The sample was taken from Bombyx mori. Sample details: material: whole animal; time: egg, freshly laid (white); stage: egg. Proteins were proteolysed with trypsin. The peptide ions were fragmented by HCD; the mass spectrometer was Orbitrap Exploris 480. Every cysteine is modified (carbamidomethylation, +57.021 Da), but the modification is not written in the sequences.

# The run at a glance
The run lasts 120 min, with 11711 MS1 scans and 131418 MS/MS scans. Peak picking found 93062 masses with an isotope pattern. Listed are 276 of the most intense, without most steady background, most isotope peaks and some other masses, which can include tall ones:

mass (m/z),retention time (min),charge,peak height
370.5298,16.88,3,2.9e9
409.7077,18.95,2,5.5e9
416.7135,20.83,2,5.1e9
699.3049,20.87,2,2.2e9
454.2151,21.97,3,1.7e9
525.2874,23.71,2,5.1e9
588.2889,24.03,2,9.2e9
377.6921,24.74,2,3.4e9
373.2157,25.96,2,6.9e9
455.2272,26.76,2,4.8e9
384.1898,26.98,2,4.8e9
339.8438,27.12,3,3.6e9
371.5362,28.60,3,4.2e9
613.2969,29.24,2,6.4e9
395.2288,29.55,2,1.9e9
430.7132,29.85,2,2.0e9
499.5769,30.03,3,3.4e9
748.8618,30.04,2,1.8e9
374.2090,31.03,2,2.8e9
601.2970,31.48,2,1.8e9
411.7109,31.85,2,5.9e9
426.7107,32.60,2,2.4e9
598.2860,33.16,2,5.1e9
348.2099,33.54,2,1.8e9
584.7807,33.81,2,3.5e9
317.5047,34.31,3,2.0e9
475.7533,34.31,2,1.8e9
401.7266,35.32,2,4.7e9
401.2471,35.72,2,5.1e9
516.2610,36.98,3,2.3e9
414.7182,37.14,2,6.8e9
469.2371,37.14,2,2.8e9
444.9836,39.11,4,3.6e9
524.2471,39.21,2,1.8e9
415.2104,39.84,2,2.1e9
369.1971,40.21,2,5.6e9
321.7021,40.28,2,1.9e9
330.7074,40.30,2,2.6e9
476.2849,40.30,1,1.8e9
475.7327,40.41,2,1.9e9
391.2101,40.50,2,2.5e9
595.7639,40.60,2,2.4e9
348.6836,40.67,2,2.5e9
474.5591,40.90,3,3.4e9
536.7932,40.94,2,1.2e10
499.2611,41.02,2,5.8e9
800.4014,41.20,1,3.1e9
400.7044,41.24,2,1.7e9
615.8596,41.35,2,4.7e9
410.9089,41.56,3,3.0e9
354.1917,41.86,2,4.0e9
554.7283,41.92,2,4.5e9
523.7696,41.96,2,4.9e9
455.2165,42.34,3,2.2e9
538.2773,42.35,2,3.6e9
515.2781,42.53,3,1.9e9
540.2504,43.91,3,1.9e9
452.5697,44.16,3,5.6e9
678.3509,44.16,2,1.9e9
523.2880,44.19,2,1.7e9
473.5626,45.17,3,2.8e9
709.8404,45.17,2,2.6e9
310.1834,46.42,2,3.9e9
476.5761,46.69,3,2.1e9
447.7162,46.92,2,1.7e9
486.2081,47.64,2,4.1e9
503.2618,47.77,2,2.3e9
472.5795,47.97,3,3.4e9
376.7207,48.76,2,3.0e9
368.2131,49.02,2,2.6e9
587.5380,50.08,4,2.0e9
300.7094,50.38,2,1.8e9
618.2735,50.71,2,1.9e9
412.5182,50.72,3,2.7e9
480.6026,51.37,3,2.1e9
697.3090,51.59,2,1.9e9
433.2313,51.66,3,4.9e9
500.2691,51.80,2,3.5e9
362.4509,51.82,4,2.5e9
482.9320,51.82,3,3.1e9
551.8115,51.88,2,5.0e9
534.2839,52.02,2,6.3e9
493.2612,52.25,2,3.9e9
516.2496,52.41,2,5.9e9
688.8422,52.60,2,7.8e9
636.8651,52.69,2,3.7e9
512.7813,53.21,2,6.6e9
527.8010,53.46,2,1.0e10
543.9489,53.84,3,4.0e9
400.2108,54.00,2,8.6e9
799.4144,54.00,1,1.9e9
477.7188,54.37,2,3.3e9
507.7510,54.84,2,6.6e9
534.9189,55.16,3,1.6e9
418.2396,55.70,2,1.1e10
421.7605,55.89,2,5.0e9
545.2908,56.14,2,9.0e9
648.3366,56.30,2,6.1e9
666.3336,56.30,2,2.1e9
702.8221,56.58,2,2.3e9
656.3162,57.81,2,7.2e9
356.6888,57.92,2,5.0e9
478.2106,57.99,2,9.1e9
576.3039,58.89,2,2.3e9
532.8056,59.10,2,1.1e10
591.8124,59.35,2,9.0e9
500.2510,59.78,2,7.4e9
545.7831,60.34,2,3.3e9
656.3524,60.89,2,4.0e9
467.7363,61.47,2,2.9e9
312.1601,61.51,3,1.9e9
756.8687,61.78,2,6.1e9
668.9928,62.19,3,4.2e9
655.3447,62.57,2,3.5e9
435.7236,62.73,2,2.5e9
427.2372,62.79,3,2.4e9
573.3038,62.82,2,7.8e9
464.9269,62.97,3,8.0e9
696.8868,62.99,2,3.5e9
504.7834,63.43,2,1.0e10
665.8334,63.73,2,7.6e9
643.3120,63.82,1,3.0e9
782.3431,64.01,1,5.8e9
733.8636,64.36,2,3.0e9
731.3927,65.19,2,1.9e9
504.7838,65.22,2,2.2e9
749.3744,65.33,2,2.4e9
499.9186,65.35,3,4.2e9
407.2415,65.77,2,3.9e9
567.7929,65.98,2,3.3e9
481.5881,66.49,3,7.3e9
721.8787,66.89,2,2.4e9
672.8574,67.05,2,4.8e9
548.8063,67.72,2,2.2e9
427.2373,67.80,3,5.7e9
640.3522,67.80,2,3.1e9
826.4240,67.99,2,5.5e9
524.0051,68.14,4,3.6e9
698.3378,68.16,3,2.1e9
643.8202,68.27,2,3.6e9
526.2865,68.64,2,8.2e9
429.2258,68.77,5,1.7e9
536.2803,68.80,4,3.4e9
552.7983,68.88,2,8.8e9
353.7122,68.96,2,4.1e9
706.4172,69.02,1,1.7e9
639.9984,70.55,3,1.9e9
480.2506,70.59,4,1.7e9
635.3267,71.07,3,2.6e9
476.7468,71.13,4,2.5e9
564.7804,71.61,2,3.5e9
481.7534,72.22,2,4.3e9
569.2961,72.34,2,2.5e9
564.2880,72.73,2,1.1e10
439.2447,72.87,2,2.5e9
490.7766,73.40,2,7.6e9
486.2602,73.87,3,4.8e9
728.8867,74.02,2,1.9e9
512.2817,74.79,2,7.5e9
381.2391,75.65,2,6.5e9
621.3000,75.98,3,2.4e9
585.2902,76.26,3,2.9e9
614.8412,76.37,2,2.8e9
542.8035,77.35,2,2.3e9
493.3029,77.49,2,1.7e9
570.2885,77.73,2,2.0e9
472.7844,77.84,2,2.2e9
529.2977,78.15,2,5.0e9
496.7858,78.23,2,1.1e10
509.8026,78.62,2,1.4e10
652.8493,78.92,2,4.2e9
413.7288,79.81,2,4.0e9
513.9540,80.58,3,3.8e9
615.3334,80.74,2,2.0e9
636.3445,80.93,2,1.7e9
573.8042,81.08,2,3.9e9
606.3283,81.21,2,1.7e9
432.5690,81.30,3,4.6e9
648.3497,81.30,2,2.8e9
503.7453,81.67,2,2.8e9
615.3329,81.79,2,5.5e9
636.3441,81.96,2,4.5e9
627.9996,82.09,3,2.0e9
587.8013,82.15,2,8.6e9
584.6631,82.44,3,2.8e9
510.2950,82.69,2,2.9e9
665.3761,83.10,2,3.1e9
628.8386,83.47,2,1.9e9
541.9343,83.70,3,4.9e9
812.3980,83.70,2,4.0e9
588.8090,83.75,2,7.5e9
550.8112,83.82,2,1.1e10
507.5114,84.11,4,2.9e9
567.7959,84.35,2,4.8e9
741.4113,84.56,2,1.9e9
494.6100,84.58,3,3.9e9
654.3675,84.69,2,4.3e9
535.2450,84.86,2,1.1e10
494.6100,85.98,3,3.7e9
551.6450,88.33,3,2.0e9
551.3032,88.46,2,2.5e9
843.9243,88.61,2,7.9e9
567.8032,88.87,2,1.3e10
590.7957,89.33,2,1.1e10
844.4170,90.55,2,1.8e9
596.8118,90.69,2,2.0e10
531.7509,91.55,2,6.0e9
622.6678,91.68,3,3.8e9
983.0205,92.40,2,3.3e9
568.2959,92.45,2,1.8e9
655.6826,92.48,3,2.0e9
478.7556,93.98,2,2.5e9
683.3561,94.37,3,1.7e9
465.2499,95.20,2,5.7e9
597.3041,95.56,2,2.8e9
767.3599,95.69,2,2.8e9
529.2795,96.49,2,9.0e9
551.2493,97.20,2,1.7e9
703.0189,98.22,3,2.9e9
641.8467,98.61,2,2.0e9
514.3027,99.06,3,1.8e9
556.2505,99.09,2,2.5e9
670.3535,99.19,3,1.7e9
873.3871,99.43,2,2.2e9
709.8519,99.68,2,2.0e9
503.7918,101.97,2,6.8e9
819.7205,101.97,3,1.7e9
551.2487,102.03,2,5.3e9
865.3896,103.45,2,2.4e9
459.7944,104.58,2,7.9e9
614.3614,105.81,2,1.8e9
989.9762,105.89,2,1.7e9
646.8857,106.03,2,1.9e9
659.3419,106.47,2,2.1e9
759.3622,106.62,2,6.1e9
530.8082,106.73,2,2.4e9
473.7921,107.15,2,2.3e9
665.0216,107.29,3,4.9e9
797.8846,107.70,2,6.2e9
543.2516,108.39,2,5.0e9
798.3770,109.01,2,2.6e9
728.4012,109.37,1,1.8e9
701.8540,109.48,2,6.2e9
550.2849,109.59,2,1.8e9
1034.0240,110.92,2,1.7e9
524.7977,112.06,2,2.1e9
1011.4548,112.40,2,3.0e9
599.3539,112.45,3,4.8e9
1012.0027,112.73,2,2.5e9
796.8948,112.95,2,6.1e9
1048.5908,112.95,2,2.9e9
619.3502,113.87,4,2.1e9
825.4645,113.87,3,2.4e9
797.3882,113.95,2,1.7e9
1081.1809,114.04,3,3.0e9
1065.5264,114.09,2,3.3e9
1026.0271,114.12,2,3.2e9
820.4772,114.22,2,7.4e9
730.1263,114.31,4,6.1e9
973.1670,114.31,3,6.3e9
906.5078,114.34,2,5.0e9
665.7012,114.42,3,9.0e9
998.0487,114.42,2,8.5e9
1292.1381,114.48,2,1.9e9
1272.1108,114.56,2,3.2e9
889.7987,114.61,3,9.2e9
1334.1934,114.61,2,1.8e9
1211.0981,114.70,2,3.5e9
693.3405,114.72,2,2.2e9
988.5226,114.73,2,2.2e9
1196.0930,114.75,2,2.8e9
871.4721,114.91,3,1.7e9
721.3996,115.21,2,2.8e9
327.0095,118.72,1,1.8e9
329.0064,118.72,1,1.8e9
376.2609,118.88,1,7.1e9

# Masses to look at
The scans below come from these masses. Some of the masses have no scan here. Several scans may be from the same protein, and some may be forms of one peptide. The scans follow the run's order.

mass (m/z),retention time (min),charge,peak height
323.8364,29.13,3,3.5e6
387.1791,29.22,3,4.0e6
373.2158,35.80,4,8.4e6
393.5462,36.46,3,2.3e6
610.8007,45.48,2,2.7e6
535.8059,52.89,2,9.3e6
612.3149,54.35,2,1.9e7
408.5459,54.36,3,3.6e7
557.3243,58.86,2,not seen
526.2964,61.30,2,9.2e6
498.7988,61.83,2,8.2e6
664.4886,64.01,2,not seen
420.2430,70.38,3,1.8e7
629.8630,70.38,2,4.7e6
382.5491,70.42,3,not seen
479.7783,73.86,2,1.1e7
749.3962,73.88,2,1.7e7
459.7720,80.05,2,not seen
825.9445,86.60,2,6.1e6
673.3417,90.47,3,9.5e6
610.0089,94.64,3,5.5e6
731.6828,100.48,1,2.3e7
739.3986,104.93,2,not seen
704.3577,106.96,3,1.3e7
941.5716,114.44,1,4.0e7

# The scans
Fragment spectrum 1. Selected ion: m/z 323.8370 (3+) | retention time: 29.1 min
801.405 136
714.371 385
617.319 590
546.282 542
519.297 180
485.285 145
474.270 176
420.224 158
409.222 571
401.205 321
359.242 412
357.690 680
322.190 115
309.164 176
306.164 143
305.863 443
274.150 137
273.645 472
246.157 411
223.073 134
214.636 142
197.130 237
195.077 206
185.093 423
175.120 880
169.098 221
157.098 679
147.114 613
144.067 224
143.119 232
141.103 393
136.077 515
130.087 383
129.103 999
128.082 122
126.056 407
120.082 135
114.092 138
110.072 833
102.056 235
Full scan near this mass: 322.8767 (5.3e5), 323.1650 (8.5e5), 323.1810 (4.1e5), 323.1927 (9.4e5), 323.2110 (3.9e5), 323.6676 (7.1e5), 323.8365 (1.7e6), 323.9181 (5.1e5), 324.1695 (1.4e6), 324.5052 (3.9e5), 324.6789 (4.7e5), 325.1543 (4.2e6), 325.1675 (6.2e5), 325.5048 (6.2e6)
Annotation:
- y1, 175.120
- immonium H, 110.072
- y6++, 357.690
- internal-PS-CO, 157.098
- y5, 617.319
- y3, 409.222
- y4, 546.282
- y4++, 273.645
- internal-PS, 185.093
- a2, 141.103
- y6, 714.371
- y7++, 401.205
- b2, 169.098
- y5++, 309.164
- y7, 801.405
- immonium F, 120.082
- y2, 322.190
Top hit: APSPAHSFR (almost certain, 99%)
Source protein: BOS complex subunit NCLN (A0A8R1WPS8)

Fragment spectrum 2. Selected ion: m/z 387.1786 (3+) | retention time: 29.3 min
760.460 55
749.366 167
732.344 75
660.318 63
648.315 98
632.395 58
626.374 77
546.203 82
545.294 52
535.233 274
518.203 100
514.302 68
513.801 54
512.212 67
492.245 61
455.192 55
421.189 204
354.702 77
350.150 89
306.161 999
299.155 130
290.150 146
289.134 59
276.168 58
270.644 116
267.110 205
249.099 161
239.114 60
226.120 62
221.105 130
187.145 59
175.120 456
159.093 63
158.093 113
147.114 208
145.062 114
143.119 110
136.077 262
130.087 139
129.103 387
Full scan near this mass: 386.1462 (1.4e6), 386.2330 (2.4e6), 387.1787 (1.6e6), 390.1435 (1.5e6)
Annotation:
- y2, 306.161
- y1, 175.120
- y4, 535.233
- internal-EH, 267.110
- y3, 421.189
- y6, 749.366
- internal-EH-H2O, 249.099
- internal-HT-H2O, 221.105
- b2, 145.062
- y1-NH3, 158.093
- y4-NH3, 518.203
- y5, 648.315
- y6-NH3, 732.344
- b5, 512.212
- internal-HT, 239.114
- y2-NH3, 289.134
- internal-SEHT, 455.192
Top hit: GSEHTLNDMR (almost certain, 99%)
Source protein: Alpha-carbonic anhydrase domain-containing protein (101738069, A0A8R2AKQ6)

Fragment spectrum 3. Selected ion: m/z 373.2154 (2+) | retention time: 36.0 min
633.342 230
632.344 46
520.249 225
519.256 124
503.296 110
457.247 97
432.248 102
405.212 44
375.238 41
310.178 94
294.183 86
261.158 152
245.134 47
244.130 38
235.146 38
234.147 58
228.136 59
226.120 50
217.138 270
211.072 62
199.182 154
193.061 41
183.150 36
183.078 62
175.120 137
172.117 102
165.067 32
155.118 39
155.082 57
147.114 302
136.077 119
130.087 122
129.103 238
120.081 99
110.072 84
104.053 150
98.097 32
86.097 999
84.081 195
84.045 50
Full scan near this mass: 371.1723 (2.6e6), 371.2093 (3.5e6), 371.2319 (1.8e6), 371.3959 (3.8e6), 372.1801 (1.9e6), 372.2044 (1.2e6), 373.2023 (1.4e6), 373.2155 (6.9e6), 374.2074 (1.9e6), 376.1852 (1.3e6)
Annotation:
- immonium L/I, 86.097
- y1, 147.114
- y1-H2O, 129.103
- immonium K-NH3, 84.081
- y3, 261.158
- y1-NH3, 130.087
- y7, 632.344
- y3-NH3, 244.130
Top hit: IDKGAGGK (about even, 40%)
Source protein: Transcriptional repressor p66 coiled-coil MBD2-interaction domain-containing protein (A0A8R2M918), if the peptide is right

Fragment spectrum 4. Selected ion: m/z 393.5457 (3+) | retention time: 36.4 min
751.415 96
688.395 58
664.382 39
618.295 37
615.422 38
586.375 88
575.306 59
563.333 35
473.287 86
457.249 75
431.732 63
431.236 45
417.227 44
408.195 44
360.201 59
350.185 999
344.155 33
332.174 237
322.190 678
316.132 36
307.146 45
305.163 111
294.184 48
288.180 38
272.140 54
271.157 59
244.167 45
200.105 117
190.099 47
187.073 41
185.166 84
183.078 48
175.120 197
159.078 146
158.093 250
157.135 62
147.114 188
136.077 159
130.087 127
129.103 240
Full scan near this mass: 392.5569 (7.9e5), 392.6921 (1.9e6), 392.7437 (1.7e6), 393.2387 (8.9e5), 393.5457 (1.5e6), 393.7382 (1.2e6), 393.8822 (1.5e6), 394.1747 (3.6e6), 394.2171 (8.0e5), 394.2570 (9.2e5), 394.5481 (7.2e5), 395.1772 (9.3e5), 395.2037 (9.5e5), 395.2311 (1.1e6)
Annotation:
- y1-H2O, 129.103
- y1, 147.114
- immonium Y, 136.077
- a2, 159.078
- y1-NH3, 130.087
- y6, 751.415
- y7-NH3++, 431.732
- y7-H2O++, 431.236
- y2, 244.167
- b2, 187.073
- y5, 664.382
- y4, 563.333
Top hit: DAIQSTYRPK (almost certain, 99%)
Source protein: Protein FAM98A (A0A8R2R9G0)

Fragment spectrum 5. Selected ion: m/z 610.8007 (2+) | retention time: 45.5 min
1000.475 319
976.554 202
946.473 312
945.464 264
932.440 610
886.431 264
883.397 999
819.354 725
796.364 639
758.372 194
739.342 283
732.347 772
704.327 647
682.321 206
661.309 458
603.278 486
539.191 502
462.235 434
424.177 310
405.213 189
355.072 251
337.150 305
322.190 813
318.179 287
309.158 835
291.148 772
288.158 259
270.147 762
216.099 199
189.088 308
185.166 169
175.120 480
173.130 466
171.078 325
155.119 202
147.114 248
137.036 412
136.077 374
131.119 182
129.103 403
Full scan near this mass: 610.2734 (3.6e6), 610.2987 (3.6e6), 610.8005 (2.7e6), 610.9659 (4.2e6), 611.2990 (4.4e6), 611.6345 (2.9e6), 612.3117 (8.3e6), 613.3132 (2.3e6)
Annotation:
- b3-H2O, 270.147
- y7, 819.354
- y6, 704.327
- y8, 932.440
- y5, 603.278
- y1, 175.120
- b2-H2O, 171.078
- b2, 189.088
- b3, 288.158
Top hit: STVLDTPSEDR isolated at M+1 (almost certain, 99%)
Source protein: BOS complex subunit NCLN (A0A8R1WPS8)

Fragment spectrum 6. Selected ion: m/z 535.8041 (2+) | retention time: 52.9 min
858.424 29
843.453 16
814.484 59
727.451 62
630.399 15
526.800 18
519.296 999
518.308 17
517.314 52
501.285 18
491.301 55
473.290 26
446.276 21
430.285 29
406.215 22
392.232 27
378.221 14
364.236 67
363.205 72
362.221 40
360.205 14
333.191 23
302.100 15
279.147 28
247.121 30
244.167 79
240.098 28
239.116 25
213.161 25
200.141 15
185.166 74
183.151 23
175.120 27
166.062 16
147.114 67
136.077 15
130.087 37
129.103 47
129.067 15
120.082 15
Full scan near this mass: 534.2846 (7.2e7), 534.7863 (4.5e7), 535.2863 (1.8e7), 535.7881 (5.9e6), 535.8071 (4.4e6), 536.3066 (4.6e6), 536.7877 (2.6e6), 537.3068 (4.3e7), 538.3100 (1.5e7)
Annotation:
- y7, 727.451
- y8, 814.484
- y5, 517.314
- b2-NH3, 240.098
- y1, 175.120
- b2-H2O, 239.116
- y3, 333.191
- y4, 446.276
- p-H2O++, 526.800
- y6, 630.399
Top hit: QQSPIAISAR (highly likely, 90%)
Source protein: Alpha-carbonic anhydrase domain-containing protein (101738069, A0A8R2AKQ6)

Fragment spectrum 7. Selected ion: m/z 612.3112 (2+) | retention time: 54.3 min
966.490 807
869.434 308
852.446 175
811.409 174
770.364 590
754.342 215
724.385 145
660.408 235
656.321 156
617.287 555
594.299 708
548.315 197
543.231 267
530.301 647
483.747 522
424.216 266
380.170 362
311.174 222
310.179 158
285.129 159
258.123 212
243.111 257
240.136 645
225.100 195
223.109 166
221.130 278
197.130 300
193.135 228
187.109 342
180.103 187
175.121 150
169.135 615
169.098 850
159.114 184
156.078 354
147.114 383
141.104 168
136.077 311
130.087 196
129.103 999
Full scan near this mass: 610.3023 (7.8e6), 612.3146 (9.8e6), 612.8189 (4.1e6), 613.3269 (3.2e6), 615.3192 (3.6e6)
Annotation:
- y9, 966.490
- y6, 617.287
- y9++, 483.747
- y7, 754.342
- b2, 258.123
- y1, 175.121
Top hit: WAVLHPACGGR (highly likely, 90%)
Source protein: Alpha-carbonic anhydrase domain-containing protein (101738069, A0A8R2AKQ6)

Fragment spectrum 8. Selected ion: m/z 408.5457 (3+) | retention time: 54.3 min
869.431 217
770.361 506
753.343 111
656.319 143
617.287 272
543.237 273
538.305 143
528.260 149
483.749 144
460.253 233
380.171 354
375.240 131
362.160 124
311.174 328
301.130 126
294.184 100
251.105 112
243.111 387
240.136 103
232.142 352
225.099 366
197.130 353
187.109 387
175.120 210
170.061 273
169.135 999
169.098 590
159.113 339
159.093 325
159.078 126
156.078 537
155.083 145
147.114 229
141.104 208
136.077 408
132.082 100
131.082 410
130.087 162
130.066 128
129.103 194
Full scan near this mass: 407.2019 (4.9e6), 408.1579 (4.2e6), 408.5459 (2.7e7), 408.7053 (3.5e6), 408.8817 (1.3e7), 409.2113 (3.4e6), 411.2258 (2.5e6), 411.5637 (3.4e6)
Same neutral mass as scan 7, at another charge and at about the same time. Recurring here: that scan's y1, y6 and y9++.
Annotation:
- y4++, 225.099
- y2, 232.142
- immonium W, 159.093
- y6, 617.287
- y1, 175.120
- y9++, 483.749
Top hit: WAVLHPACGGR (highly likely, 95%)
Source protein: Alpha-carbonic anhydrase domain-containing protein (101738069, A0A8R2AKQ6)

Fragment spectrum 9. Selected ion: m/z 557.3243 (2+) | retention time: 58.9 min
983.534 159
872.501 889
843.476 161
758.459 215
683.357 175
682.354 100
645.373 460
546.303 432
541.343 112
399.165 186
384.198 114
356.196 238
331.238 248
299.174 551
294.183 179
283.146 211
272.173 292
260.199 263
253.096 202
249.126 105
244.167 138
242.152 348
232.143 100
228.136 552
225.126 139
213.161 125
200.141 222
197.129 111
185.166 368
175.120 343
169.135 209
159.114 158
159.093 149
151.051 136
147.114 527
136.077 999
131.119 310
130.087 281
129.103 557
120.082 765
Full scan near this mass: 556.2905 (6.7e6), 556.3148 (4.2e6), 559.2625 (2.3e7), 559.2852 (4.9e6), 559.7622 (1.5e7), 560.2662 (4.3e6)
Annotation:
- y8, 872.501
- y6, 645.373
- y5, 546.303
- b2, 242.152
- y1, 175.120
- b3, 356.196
- y7, 758.459
- y9-NH3, 983.534
- b2-NH3, 225.126
Top hit: IQNLVSNVAR (almost certain, 99%)
Source protein: BOS complex subunit NCLN (A0A8R1WPS8)

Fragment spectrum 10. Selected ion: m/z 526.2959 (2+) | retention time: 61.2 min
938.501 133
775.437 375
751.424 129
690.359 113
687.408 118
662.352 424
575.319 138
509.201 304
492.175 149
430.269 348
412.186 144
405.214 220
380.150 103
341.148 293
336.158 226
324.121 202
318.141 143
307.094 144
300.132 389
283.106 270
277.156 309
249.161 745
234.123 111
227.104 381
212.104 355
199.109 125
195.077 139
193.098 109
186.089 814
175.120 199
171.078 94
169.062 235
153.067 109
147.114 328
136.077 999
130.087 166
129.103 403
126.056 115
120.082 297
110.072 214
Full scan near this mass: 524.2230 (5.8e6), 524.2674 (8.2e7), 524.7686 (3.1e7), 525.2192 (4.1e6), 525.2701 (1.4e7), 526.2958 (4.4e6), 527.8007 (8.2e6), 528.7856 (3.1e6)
Annotation:
- immonium Y, 136.077
- a2, 249.161
- y7, 662.352
- y1-H2O, 129.103
- y8, 775.437
- y1, 147.114
- b2, 277.156
- y4, 405.214
- y1-NH3, 130.087
- y6, 575.319
- y9, 938.501
Top hit: IYISGISGNK (almost certain, 99%)
Source protein: SH3 domain-binding glutamic acid-rich protein homolog (101738976, A0A8R1WH59)

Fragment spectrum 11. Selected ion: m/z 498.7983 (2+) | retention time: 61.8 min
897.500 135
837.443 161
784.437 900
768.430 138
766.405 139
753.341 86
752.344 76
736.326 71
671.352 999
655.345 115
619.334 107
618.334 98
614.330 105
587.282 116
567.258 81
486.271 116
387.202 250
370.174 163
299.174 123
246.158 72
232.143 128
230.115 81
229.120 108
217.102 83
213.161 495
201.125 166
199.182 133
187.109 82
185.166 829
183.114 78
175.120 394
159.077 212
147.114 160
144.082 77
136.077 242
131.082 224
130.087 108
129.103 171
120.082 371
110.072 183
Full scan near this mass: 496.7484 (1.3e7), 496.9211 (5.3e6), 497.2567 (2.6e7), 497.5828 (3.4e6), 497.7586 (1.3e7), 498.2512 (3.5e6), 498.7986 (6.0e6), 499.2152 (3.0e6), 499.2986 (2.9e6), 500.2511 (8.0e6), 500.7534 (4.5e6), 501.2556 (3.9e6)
Annotation:
- y6, 671.352
- y7, 784.437
- a2, 185.166
- b2, 213.161
- y1, 175.120
- y3, 387.202
- y3-NH3, 370.174
- internal-IGQ, 299.174
- y4, 486.271
- y5, 614.330
Top hit: VLIGQVPDR (almost certain, 99%)
Source protein: Protein FAM98A (A0A8R2R9G0)

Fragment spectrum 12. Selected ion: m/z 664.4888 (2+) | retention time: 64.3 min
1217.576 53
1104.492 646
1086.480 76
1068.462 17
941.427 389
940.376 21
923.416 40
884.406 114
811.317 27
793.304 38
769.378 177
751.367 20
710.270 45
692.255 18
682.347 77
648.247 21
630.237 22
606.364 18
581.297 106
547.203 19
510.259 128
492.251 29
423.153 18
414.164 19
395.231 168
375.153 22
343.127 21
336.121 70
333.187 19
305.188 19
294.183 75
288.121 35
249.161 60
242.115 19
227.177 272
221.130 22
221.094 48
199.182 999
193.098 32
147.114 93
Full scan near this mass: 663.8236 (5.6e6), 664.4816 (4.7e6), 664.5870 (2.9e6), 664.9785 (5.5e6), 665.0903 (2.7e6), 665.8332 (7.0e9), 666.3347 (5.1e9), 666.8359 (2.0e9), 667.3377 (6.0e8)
Annotation: no ion series assigned
Top hit: no reliable match

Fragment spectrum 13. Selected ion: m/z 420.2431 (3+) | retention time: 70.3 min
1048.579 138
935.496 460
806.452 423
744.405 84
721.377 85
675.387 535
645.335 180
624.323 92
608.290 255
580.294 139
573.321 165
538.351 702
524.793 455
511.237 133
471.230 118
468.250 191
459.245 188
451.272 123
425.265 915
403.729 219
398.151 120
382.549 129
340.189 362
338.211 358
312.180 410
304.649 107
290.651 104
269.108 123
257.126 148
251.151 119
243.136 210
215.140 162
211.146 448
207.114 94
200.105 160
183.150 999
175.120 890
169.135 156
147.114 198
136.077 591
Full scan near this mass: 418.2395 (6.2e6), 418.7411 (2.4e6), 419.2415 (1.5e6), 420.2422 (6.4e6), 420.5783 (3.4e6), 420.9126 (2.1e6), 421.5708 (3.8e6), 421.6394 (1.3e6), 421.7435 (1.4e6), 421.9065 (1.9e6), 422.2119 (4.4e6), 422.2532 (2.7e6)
Annotation:
- a2, 183.150
- y3, 425.265
- y1, 175.120
- y4, 538.351
- y7, 935.496
- y8++, 524.793
- b2, 211.146
- y6, 806.452
- y2, 312.180
- internal-PLE, 340.189
- y5++, 338.211
- internal-PLEMH, 608.290
- y6++, 403.729
- internal-LE, 243.136
- y7++, 468.250
- y7-H2O++, 459.245
- y9++, 573.321
- internal-LE-CO, 215.140
- y8, 1048.579
- internal-LEMH, 511.237
- y9+++, 382.549
- internal-MH, 269.108
- internal-EMH, 398.151
- internal-HI, 251.151
- internal-PLEM, 471.230
- b6, 721.377
Top hit: LPLEMHIIHR (almost certain, 99%)
Source protein: Alpha-carbonic anhydrase domain-containing protein (101738069, A0A8R2AKQ6)

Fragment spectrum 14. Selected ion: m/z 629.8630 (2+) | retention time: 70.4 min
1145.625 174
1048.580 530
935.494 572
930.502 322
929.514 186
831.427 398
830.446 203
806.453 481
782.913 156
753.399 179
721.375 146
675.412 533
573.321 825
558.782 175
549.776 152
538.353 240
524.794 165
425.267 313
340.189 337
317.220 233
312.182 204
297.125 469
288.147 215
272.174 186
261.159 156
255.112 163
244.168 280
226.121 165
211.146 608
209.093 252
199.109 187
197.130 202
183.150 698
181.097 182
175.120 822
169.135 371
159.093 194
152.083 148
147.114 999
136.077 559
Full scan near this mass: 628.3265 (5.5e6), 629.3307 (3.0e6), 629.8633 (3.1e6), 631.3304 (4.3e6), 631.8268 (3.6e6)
The same neutral mass as scan 13, in a different charge state and at about the same time. Recurring here: scan 13's y2, y3, y4, y6, y7, y8, y8++ and y9++.
Annotation:
- y9++, 573.321
- y1, 175.120
- a2, 183.150
- b2, 211.146
- y7, 935.494
- y5, 675.412
- y8, 1048.580
- y6, 806.453
- internal-PLE, 340.189
- y3, 425.267
- y4, 538.353
- y2, 312.182
- y9, 1145.625
- y8++, 524.794
- b6, 721.375
Top hit: LPLEMHIIHR (almost certain, 99%)
Source protein: Alpha-carbonic anhydrase domain-containing protein (101738069, A0A8R2AKQ6)

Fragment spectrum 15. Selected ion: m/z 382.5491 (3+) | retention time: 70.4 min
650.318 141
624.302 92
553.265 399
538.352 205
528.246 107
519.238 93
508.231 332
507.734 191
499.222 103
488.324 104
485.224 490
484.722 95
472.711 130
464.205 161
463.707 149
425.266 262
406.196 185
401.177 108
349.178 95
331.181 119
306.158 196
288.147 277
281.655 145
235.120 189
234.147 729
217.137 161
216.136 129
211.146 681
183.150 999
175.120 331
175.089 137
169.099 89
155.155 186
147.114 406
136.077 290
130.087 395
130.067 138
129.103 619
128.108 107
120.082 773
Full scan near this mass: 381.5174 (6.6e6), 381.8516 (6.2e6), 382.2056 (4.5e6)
Relative to scan 13, this peptide measures about 113.08 Da lighter. The peaks in common include that scan's y1, y3 and y4.
Annotation:
- a2, 183.150
- b2, 211.146
- y1, 175.120
- y3, 425.266
- y4, 538.352
Top hit: PLEMHIIHR (highly likely, 90%)
Source protein: Alpha-carbonic anhydrase domain-containing protein (101738069, A0A8R2AKQ6)

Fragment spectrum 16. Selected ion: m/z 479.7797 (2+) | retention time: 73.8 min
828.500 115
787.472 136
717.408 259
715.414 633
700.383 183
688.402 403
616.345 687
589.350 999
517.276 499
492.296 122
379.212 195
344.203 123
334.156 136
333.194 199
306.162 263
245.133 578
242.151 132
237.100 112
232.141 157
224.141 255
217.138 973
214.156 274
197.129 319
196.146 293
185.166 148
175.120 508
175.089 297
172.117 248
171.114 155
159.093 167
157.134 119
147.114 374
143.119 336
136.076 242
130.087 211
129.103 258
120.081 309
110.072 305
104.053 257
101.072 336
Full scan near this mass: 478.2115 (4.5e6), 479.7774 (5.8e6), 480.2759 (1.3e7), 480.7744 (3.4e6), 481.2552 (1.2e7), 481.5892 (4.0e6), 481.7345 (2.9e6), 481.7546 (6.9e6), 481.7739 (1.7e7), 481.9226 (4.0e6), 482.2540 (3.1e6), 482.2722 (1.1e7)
Annotation:
- y5, 589.350
- y1, 175.120
- a1, 101.072
- immonium F, 120.081
- a2, 214.156
- y6, 717.408
- b2-H2O, 224.141
- y3, 379.212
- y6-NH3, 700.383
- y2, 232.141
- b2, 242.151
- y4, 492.296
Top hit: QLQPLFGR (almost certain, 99%)
Source protein: Alpha-carbonic anhydrase domain-containing protein (101738069, A0A8R2AKQ6)

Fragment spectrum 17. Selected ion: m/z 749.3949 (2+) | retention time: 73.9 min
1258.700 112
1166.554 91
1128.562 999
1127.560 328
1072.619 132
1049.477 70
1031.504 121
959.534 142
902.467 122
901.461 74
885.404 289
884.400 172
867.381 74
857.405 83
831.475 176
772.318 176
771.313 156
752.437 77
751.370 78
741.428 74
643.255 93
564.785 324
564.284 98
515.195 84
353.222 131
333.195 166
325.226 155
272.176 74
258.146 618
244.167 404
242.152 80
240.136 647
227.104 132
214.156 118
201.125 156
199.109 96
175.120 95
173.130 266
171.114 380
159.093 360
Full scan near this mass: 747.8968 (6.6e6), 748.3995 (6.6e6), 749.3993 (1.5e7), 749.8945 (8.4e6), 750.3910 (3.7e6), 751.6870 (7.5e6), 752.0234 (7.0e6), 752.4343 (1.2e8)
Annotation:
- b3-H2O, 240.136
- b3, 258.146
- y2, 244.167
- b2, 171.114
- y9, 1127.560
- internal-PECQQQ, 771.313
- b4-H2O, 353.222
- y9++, 564.284
- internal-PECQQ, 643.255
- internal-PECQ, 515.195
- y6, 741.428
- y7, 901.461
Top hit: GLSIPECQQQLPK (almost certain, 99%)
Source protein: Citrate synthase (101737646, A0A8R1WJA5)

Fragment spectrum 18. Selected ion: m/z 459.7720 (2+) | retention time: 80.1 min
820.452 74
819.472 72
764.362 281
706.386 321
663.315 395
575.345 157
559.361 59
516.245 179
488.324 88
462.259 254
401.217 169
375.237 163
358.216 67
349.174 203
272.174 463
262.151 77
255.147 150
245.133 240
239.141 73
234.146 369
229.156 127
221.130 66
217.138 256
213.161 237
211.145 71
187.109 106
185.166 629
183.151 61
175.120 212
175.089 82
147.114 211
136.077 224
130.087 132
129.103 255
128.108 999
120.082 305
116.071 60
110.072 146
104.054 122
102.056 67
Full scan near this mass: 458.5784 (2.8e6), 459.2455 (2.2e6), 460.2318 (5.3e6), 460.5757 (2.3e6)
Annotation:
- a2, 185.166
- y2, 234.146
- y6, 706.386
- y1-H2O, 129.103
- y4, 462.259
- b2, 213.161
- y1, 147.114
- y3, 349.174
- y5, 575.345
- y1-NH3, 130.087
- immonium M, 104.054
- y7, 819.472
- internal-LMI, 358.216
Top hit: VLMILDSK (almost certain, 99%)
Source protein: SH3 domain-binding glutamic acid-rich protein homolog (101738976, A0A8R1WH59)

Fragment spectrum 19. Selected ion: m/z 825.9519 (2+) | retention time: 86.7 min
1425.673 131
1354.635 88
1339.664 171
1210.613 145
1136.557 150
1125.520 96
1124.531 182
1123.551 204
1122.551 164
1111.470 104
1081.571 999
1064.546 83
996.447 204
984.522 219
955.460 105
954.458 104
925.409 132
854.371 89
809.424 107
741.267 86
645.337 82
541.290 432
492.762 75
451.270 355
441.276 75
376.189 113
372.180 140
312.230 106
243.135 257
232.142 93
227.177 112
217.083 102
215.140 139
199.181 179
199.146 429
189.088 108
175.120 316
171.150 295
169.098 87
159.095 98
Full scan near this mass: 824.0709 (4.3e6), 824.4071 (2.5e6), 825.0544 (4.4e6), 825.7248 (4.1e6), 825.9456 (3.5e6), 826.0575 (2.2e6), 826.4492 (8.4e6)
Annotation:
- y9, 1081.571
- y9++, 541.290
- b2, 199.146
- y1, 175.120
- a2, 171.150
- internal-IE, 243.135
- y8, 984.522
- y11, 1339.664
- y10, 1210.613
- internal-IEE, 372.180
- internal-IE-CO, 215.140
- b3, 312.230
- y9-NH3, 1064.546
- y5, 645.337
- b4, 441.276
- y8++, 492.762
Top hit: VVIEEPPLEENLNR (highly likely, 90%)
Source protein: Coiled-coil domain-containing protein (A0A8R1WJM4)

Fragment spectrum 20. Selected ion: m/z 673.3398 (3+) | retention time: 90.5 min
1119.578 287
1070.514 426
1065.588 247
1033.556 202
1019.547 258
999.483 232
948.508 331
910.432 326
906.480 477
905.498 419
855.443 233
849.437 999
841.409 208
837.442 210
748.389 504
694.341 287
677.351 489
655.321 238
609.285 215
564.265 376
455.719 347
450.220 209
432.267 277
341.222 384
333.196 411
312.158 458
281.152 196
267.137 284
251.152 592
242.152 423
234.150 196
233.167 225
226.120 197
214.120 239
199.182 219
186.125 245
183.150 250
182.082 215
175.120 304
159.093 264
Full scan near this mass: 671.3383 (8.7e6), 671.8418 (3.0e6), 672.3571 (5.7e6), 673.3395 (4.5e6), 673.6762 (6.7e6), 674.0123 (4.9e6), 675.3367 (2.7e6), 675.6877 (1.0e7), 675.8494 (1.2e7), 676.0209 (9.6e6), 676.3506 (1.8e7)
Annotation:
- y8, 849.437
- b2, 251.152
- y7, 748.389
- y6, 677.351
- b10, 1070.514
- internal-AAV, 242.152
- y5, 564.265
- b8-H2O++, 455.719
- y9, 948.508
- b8-H2O, 910.432
- b6, 694.341
- y10, 1019.547
- b9, 999.483
- y4, 450.220
- b7, 841.409
- y2, 234.150
Top hit: LHPMSQFSAAVTALNSESK (almost certain, 99%)
Source protein: Citrate synthase (101737646, A0A8R1WJA5)

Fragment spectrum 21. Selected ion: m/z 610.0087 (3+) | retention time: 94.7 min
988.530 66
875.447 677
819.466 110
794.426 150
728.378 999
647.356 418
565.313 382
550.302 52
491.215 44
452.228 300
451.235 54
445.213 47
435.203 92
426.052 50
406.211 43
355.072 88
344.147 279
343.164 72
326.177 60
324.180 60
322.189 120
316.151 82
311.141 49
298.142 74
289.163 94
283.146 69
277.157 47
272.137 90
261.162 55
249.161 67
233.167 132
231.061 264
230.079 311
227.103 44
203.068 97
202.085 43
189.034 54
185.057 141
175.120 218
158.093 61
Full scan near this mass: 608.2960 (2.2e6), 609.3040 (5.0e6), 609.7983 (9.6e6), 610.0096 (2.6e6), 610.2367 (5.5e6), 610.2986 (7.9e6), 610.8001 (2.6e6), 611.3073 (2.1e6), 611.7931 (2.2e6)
Annotation:
- y5, 728.378
- y6, 875.447
- y4, 565.313
- y3, 452.228
- y1, 175.120
- internal-DS-H2O, 185.057
- internal-LF-CO, 233.167
- internal-DS, 203.068
- y2, 289.163
- y3-NH3, 435.203
- y2-NH3, 272.137
- internal-LDS, 316.151
- internal-LDS-H2O, 298.142
- internal-FY-CO, 283.146
- internal-YI-CO, 249.161
- y7, 988.530
- y1-NH3, 158.093
- internal-LF, 261.162
- internal-FY, 311.141
- internal-YI, 277.157
Top hit: PAKLDSQVLFYIYNR isolated at M+1 (highly likely, 90%)

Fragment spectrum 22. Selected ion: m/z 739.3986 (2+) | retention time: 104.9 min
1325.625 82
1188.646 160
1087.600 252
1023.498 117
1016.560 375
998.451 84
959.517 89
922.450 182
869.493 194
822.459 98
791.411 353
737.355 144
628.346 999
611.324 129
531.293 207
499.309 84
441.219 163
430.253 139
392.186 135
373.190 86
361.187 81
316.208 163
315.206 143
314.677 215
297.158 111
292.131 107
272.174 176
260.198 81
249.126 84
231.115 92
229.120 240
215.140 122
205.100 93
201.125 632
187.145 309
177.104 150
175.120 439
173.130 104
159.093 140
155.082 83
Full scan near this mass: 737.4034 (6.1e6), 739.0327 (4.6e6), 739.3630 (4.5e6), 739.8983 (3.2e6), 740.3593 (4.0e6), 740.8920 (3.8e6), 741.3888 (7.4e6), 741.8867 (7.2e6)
Annotation:
- y1, 175.120
- y8, 1016.560
- y9, 1087.600
- y7, 869.493
- y2, 272.174
- y10, 1188.646
- b4-H2O, 373.190
Top hit: AAFTAFEQINLPR (almost certain, 99%)
Source protein: Coiled-coil domain-containing protein (A0A8R1WJM4)
Likely co-fragmented peptide: DLYANTVLSGGTTMYPGIADR [z=3] - b2 229.120, y3 361.187, b3 392.186, y5 531.293, y6 628.346, y7 791.411, y8 922.450, y9 1023.498, y13 1325.625

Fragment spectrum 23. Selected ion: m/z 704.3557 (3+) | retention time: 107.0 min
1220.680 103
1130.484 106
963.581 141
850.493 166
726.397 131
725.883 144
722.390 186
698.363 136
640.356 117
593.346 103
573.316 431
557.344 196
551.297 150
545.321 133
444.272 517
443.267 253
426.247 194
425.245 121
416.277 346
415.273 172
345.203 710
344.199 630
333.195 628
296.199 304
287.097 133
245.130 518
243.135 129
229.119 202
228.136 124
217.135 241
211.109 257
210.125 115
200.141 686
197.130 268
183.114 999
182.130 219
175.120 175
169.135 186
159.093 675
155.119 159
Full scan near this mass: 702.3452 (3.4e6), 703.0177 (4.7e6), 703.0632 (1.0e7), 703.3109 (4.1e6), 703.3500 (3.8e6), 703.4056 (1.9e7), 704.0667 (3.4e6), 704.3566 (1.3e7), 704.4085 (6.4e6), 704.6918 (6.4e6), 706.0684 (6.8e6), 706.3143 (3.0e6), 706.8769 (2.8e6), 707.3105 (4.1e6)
Annotation:
- a2, 200.141
- immonium W, 159.093
- y2, 333.195
- b2-NH3, 211.109
- y5, 722.390
- y6, 850.493
- y11++, 725.883
- y7, 963.581
- p-H2O+++, 698.363
- b2, 228.136
- b2-H2O, 210.125
- b10-H2O, 1130.484
- y4, 593.346
- y9, 1220.680
Top hit: QVGDNFTEEQLKEFIWK (almost certain, 99%)
Source protein: Citrate synthase (101737646, A0A8R1WJA5)

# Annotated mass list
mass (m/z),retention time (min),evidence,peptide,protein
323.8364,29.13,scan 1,APSPAHSFR,BOS complex subunit NCLN (A0A8R1WPS8)
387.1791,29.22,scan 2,GSEHTLNDMR,Alpha-carbonic anhydrase domain-containing protein (A0A8R2AKQ6)
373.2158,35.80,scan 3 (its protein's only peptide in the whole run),IDKGAGGK (only a guess),"Transcriptional repressor p66 coiled-coil MBD2-interaction domain-containing protein (A0A8R2M918), if the peptide is right (rests on one peptide)"
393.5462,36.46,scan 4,DAIQSTYRPK,Protein FAM98A (A0A8R2R9G0)
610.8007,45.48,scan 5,STVLDTPSEDR isolated at M+1,BOS complex subunit NCLN (A0A8R1WPS8)
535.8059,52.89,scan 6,QQSPIAISAR,Alpha-carbonic anhydrase domain-containing protein (A0A8R2AKQ6)
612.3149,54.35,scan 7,WAVLHPACGGR,Alpha-carbonic anhydrase domain-containing protein (A0A8R2AKQ6)
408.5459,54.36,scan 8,WAVLHPACGGR,Alpha-carbonic anhydrase domain-containing protein (A0A8R2AKQ6)
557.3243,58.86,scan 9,IQNLVSNVAR,BOS complex subunit NCLN (A0A8R1WPS8)
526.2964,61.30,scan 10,IYISGISGNK,SH3 domain-binding glutamic acid-rich protein homolog (A0A8R1WH59)
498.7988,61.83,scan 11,VLIGQVPDR,Protein FAM98A (A0A8R2R9G0)
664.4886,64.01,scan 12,unassigned,-
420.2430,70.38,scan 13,LPLEMHIIHR,Alpha-carbonic anhydrase domain-containing protein (A0A8R2AKQ6)
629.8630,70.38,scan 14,LPLEMHIIHR,Alpha-carbonic anhydrase domain-containing protein (A0A8R2AKQ6)
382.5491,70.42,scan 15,PLEMHIIHR,Alpha-carbonic anhydrase domain-containing protein (A0A8R2AKQ6)
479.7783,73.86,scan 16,QLQPLFGR,Alpha-carbonic anhydrase domain-containing protein (A0A8R2AKQ6)
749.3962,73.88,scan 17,GLSIPECQQQLPK,Citrate synthase (A0A8R1WJA5)
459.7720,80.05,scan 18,VLMILDSK,SH3 domain-binding glutamic acid-rich protein homolog (A0A8R1WH59)
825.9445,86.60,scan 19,VVIEEPPLEENLNR,Coiled-coil domain-containing protein (A0A8R1WJM4)
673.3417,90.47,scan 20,LHPMSQFSAAVTALNSESK,Citrate synthase (A0A8R1WJA5)
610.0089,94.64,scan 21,PAKLDSQVLFYIYNR isolated at M+1,-
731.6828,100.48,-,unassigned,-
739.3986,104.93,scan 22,AAFTAFEQINLPR,Coiled-coil domain-containing protein (A0A8R1WJM4)
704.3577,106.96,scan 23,QVGDNFTEEQLKEFIWK,Citrate synthase (A0A8R1WJA5)
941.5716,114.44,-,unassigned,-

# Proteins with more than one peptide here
- Scans 1, 5 and 9: 3 peptides of BOS complex subunit NCLN (A0A8R1WPS8). These scans cover residues 324-332 and 380-400 of its 548 residues.
- Scans 2, 6, 7, 8, 13, 14, 15 and 16: 6 peptides of Alpha-carbonic anhydrase domain-containing protein (101738069, A0A8R2AKQ6). These scans cover residues 33-53, 131-150 and 273-280 of its 320 residues.
- Scans 4 and 11: 2 peptides of Protein FAM98A (A0A8R2R9G0). These scans cover residues 243-252 and 296-304 of its 521 residues.
- Scans 10 and 18: 2 peptides of SH3 domain-binding glutamic acid-rich protein homolog (101738976, A0A8R1WH59). These scans cover residues 5-14 and 23-30 of its 286 residues.
- Scans 17, 20 and 23: 3 peptides of Citrate synthase (101737646, A0A8R1WJA5). These scans cover residues 97-109, 164-182 and 320-336 of its 465 residues.
- Scans 19 and 22: 2 peptides of Coiled-coil domain-containing protein (A0A8R1WJM4). These scans cover residues 119-132 and 166-178 of its 211 residues.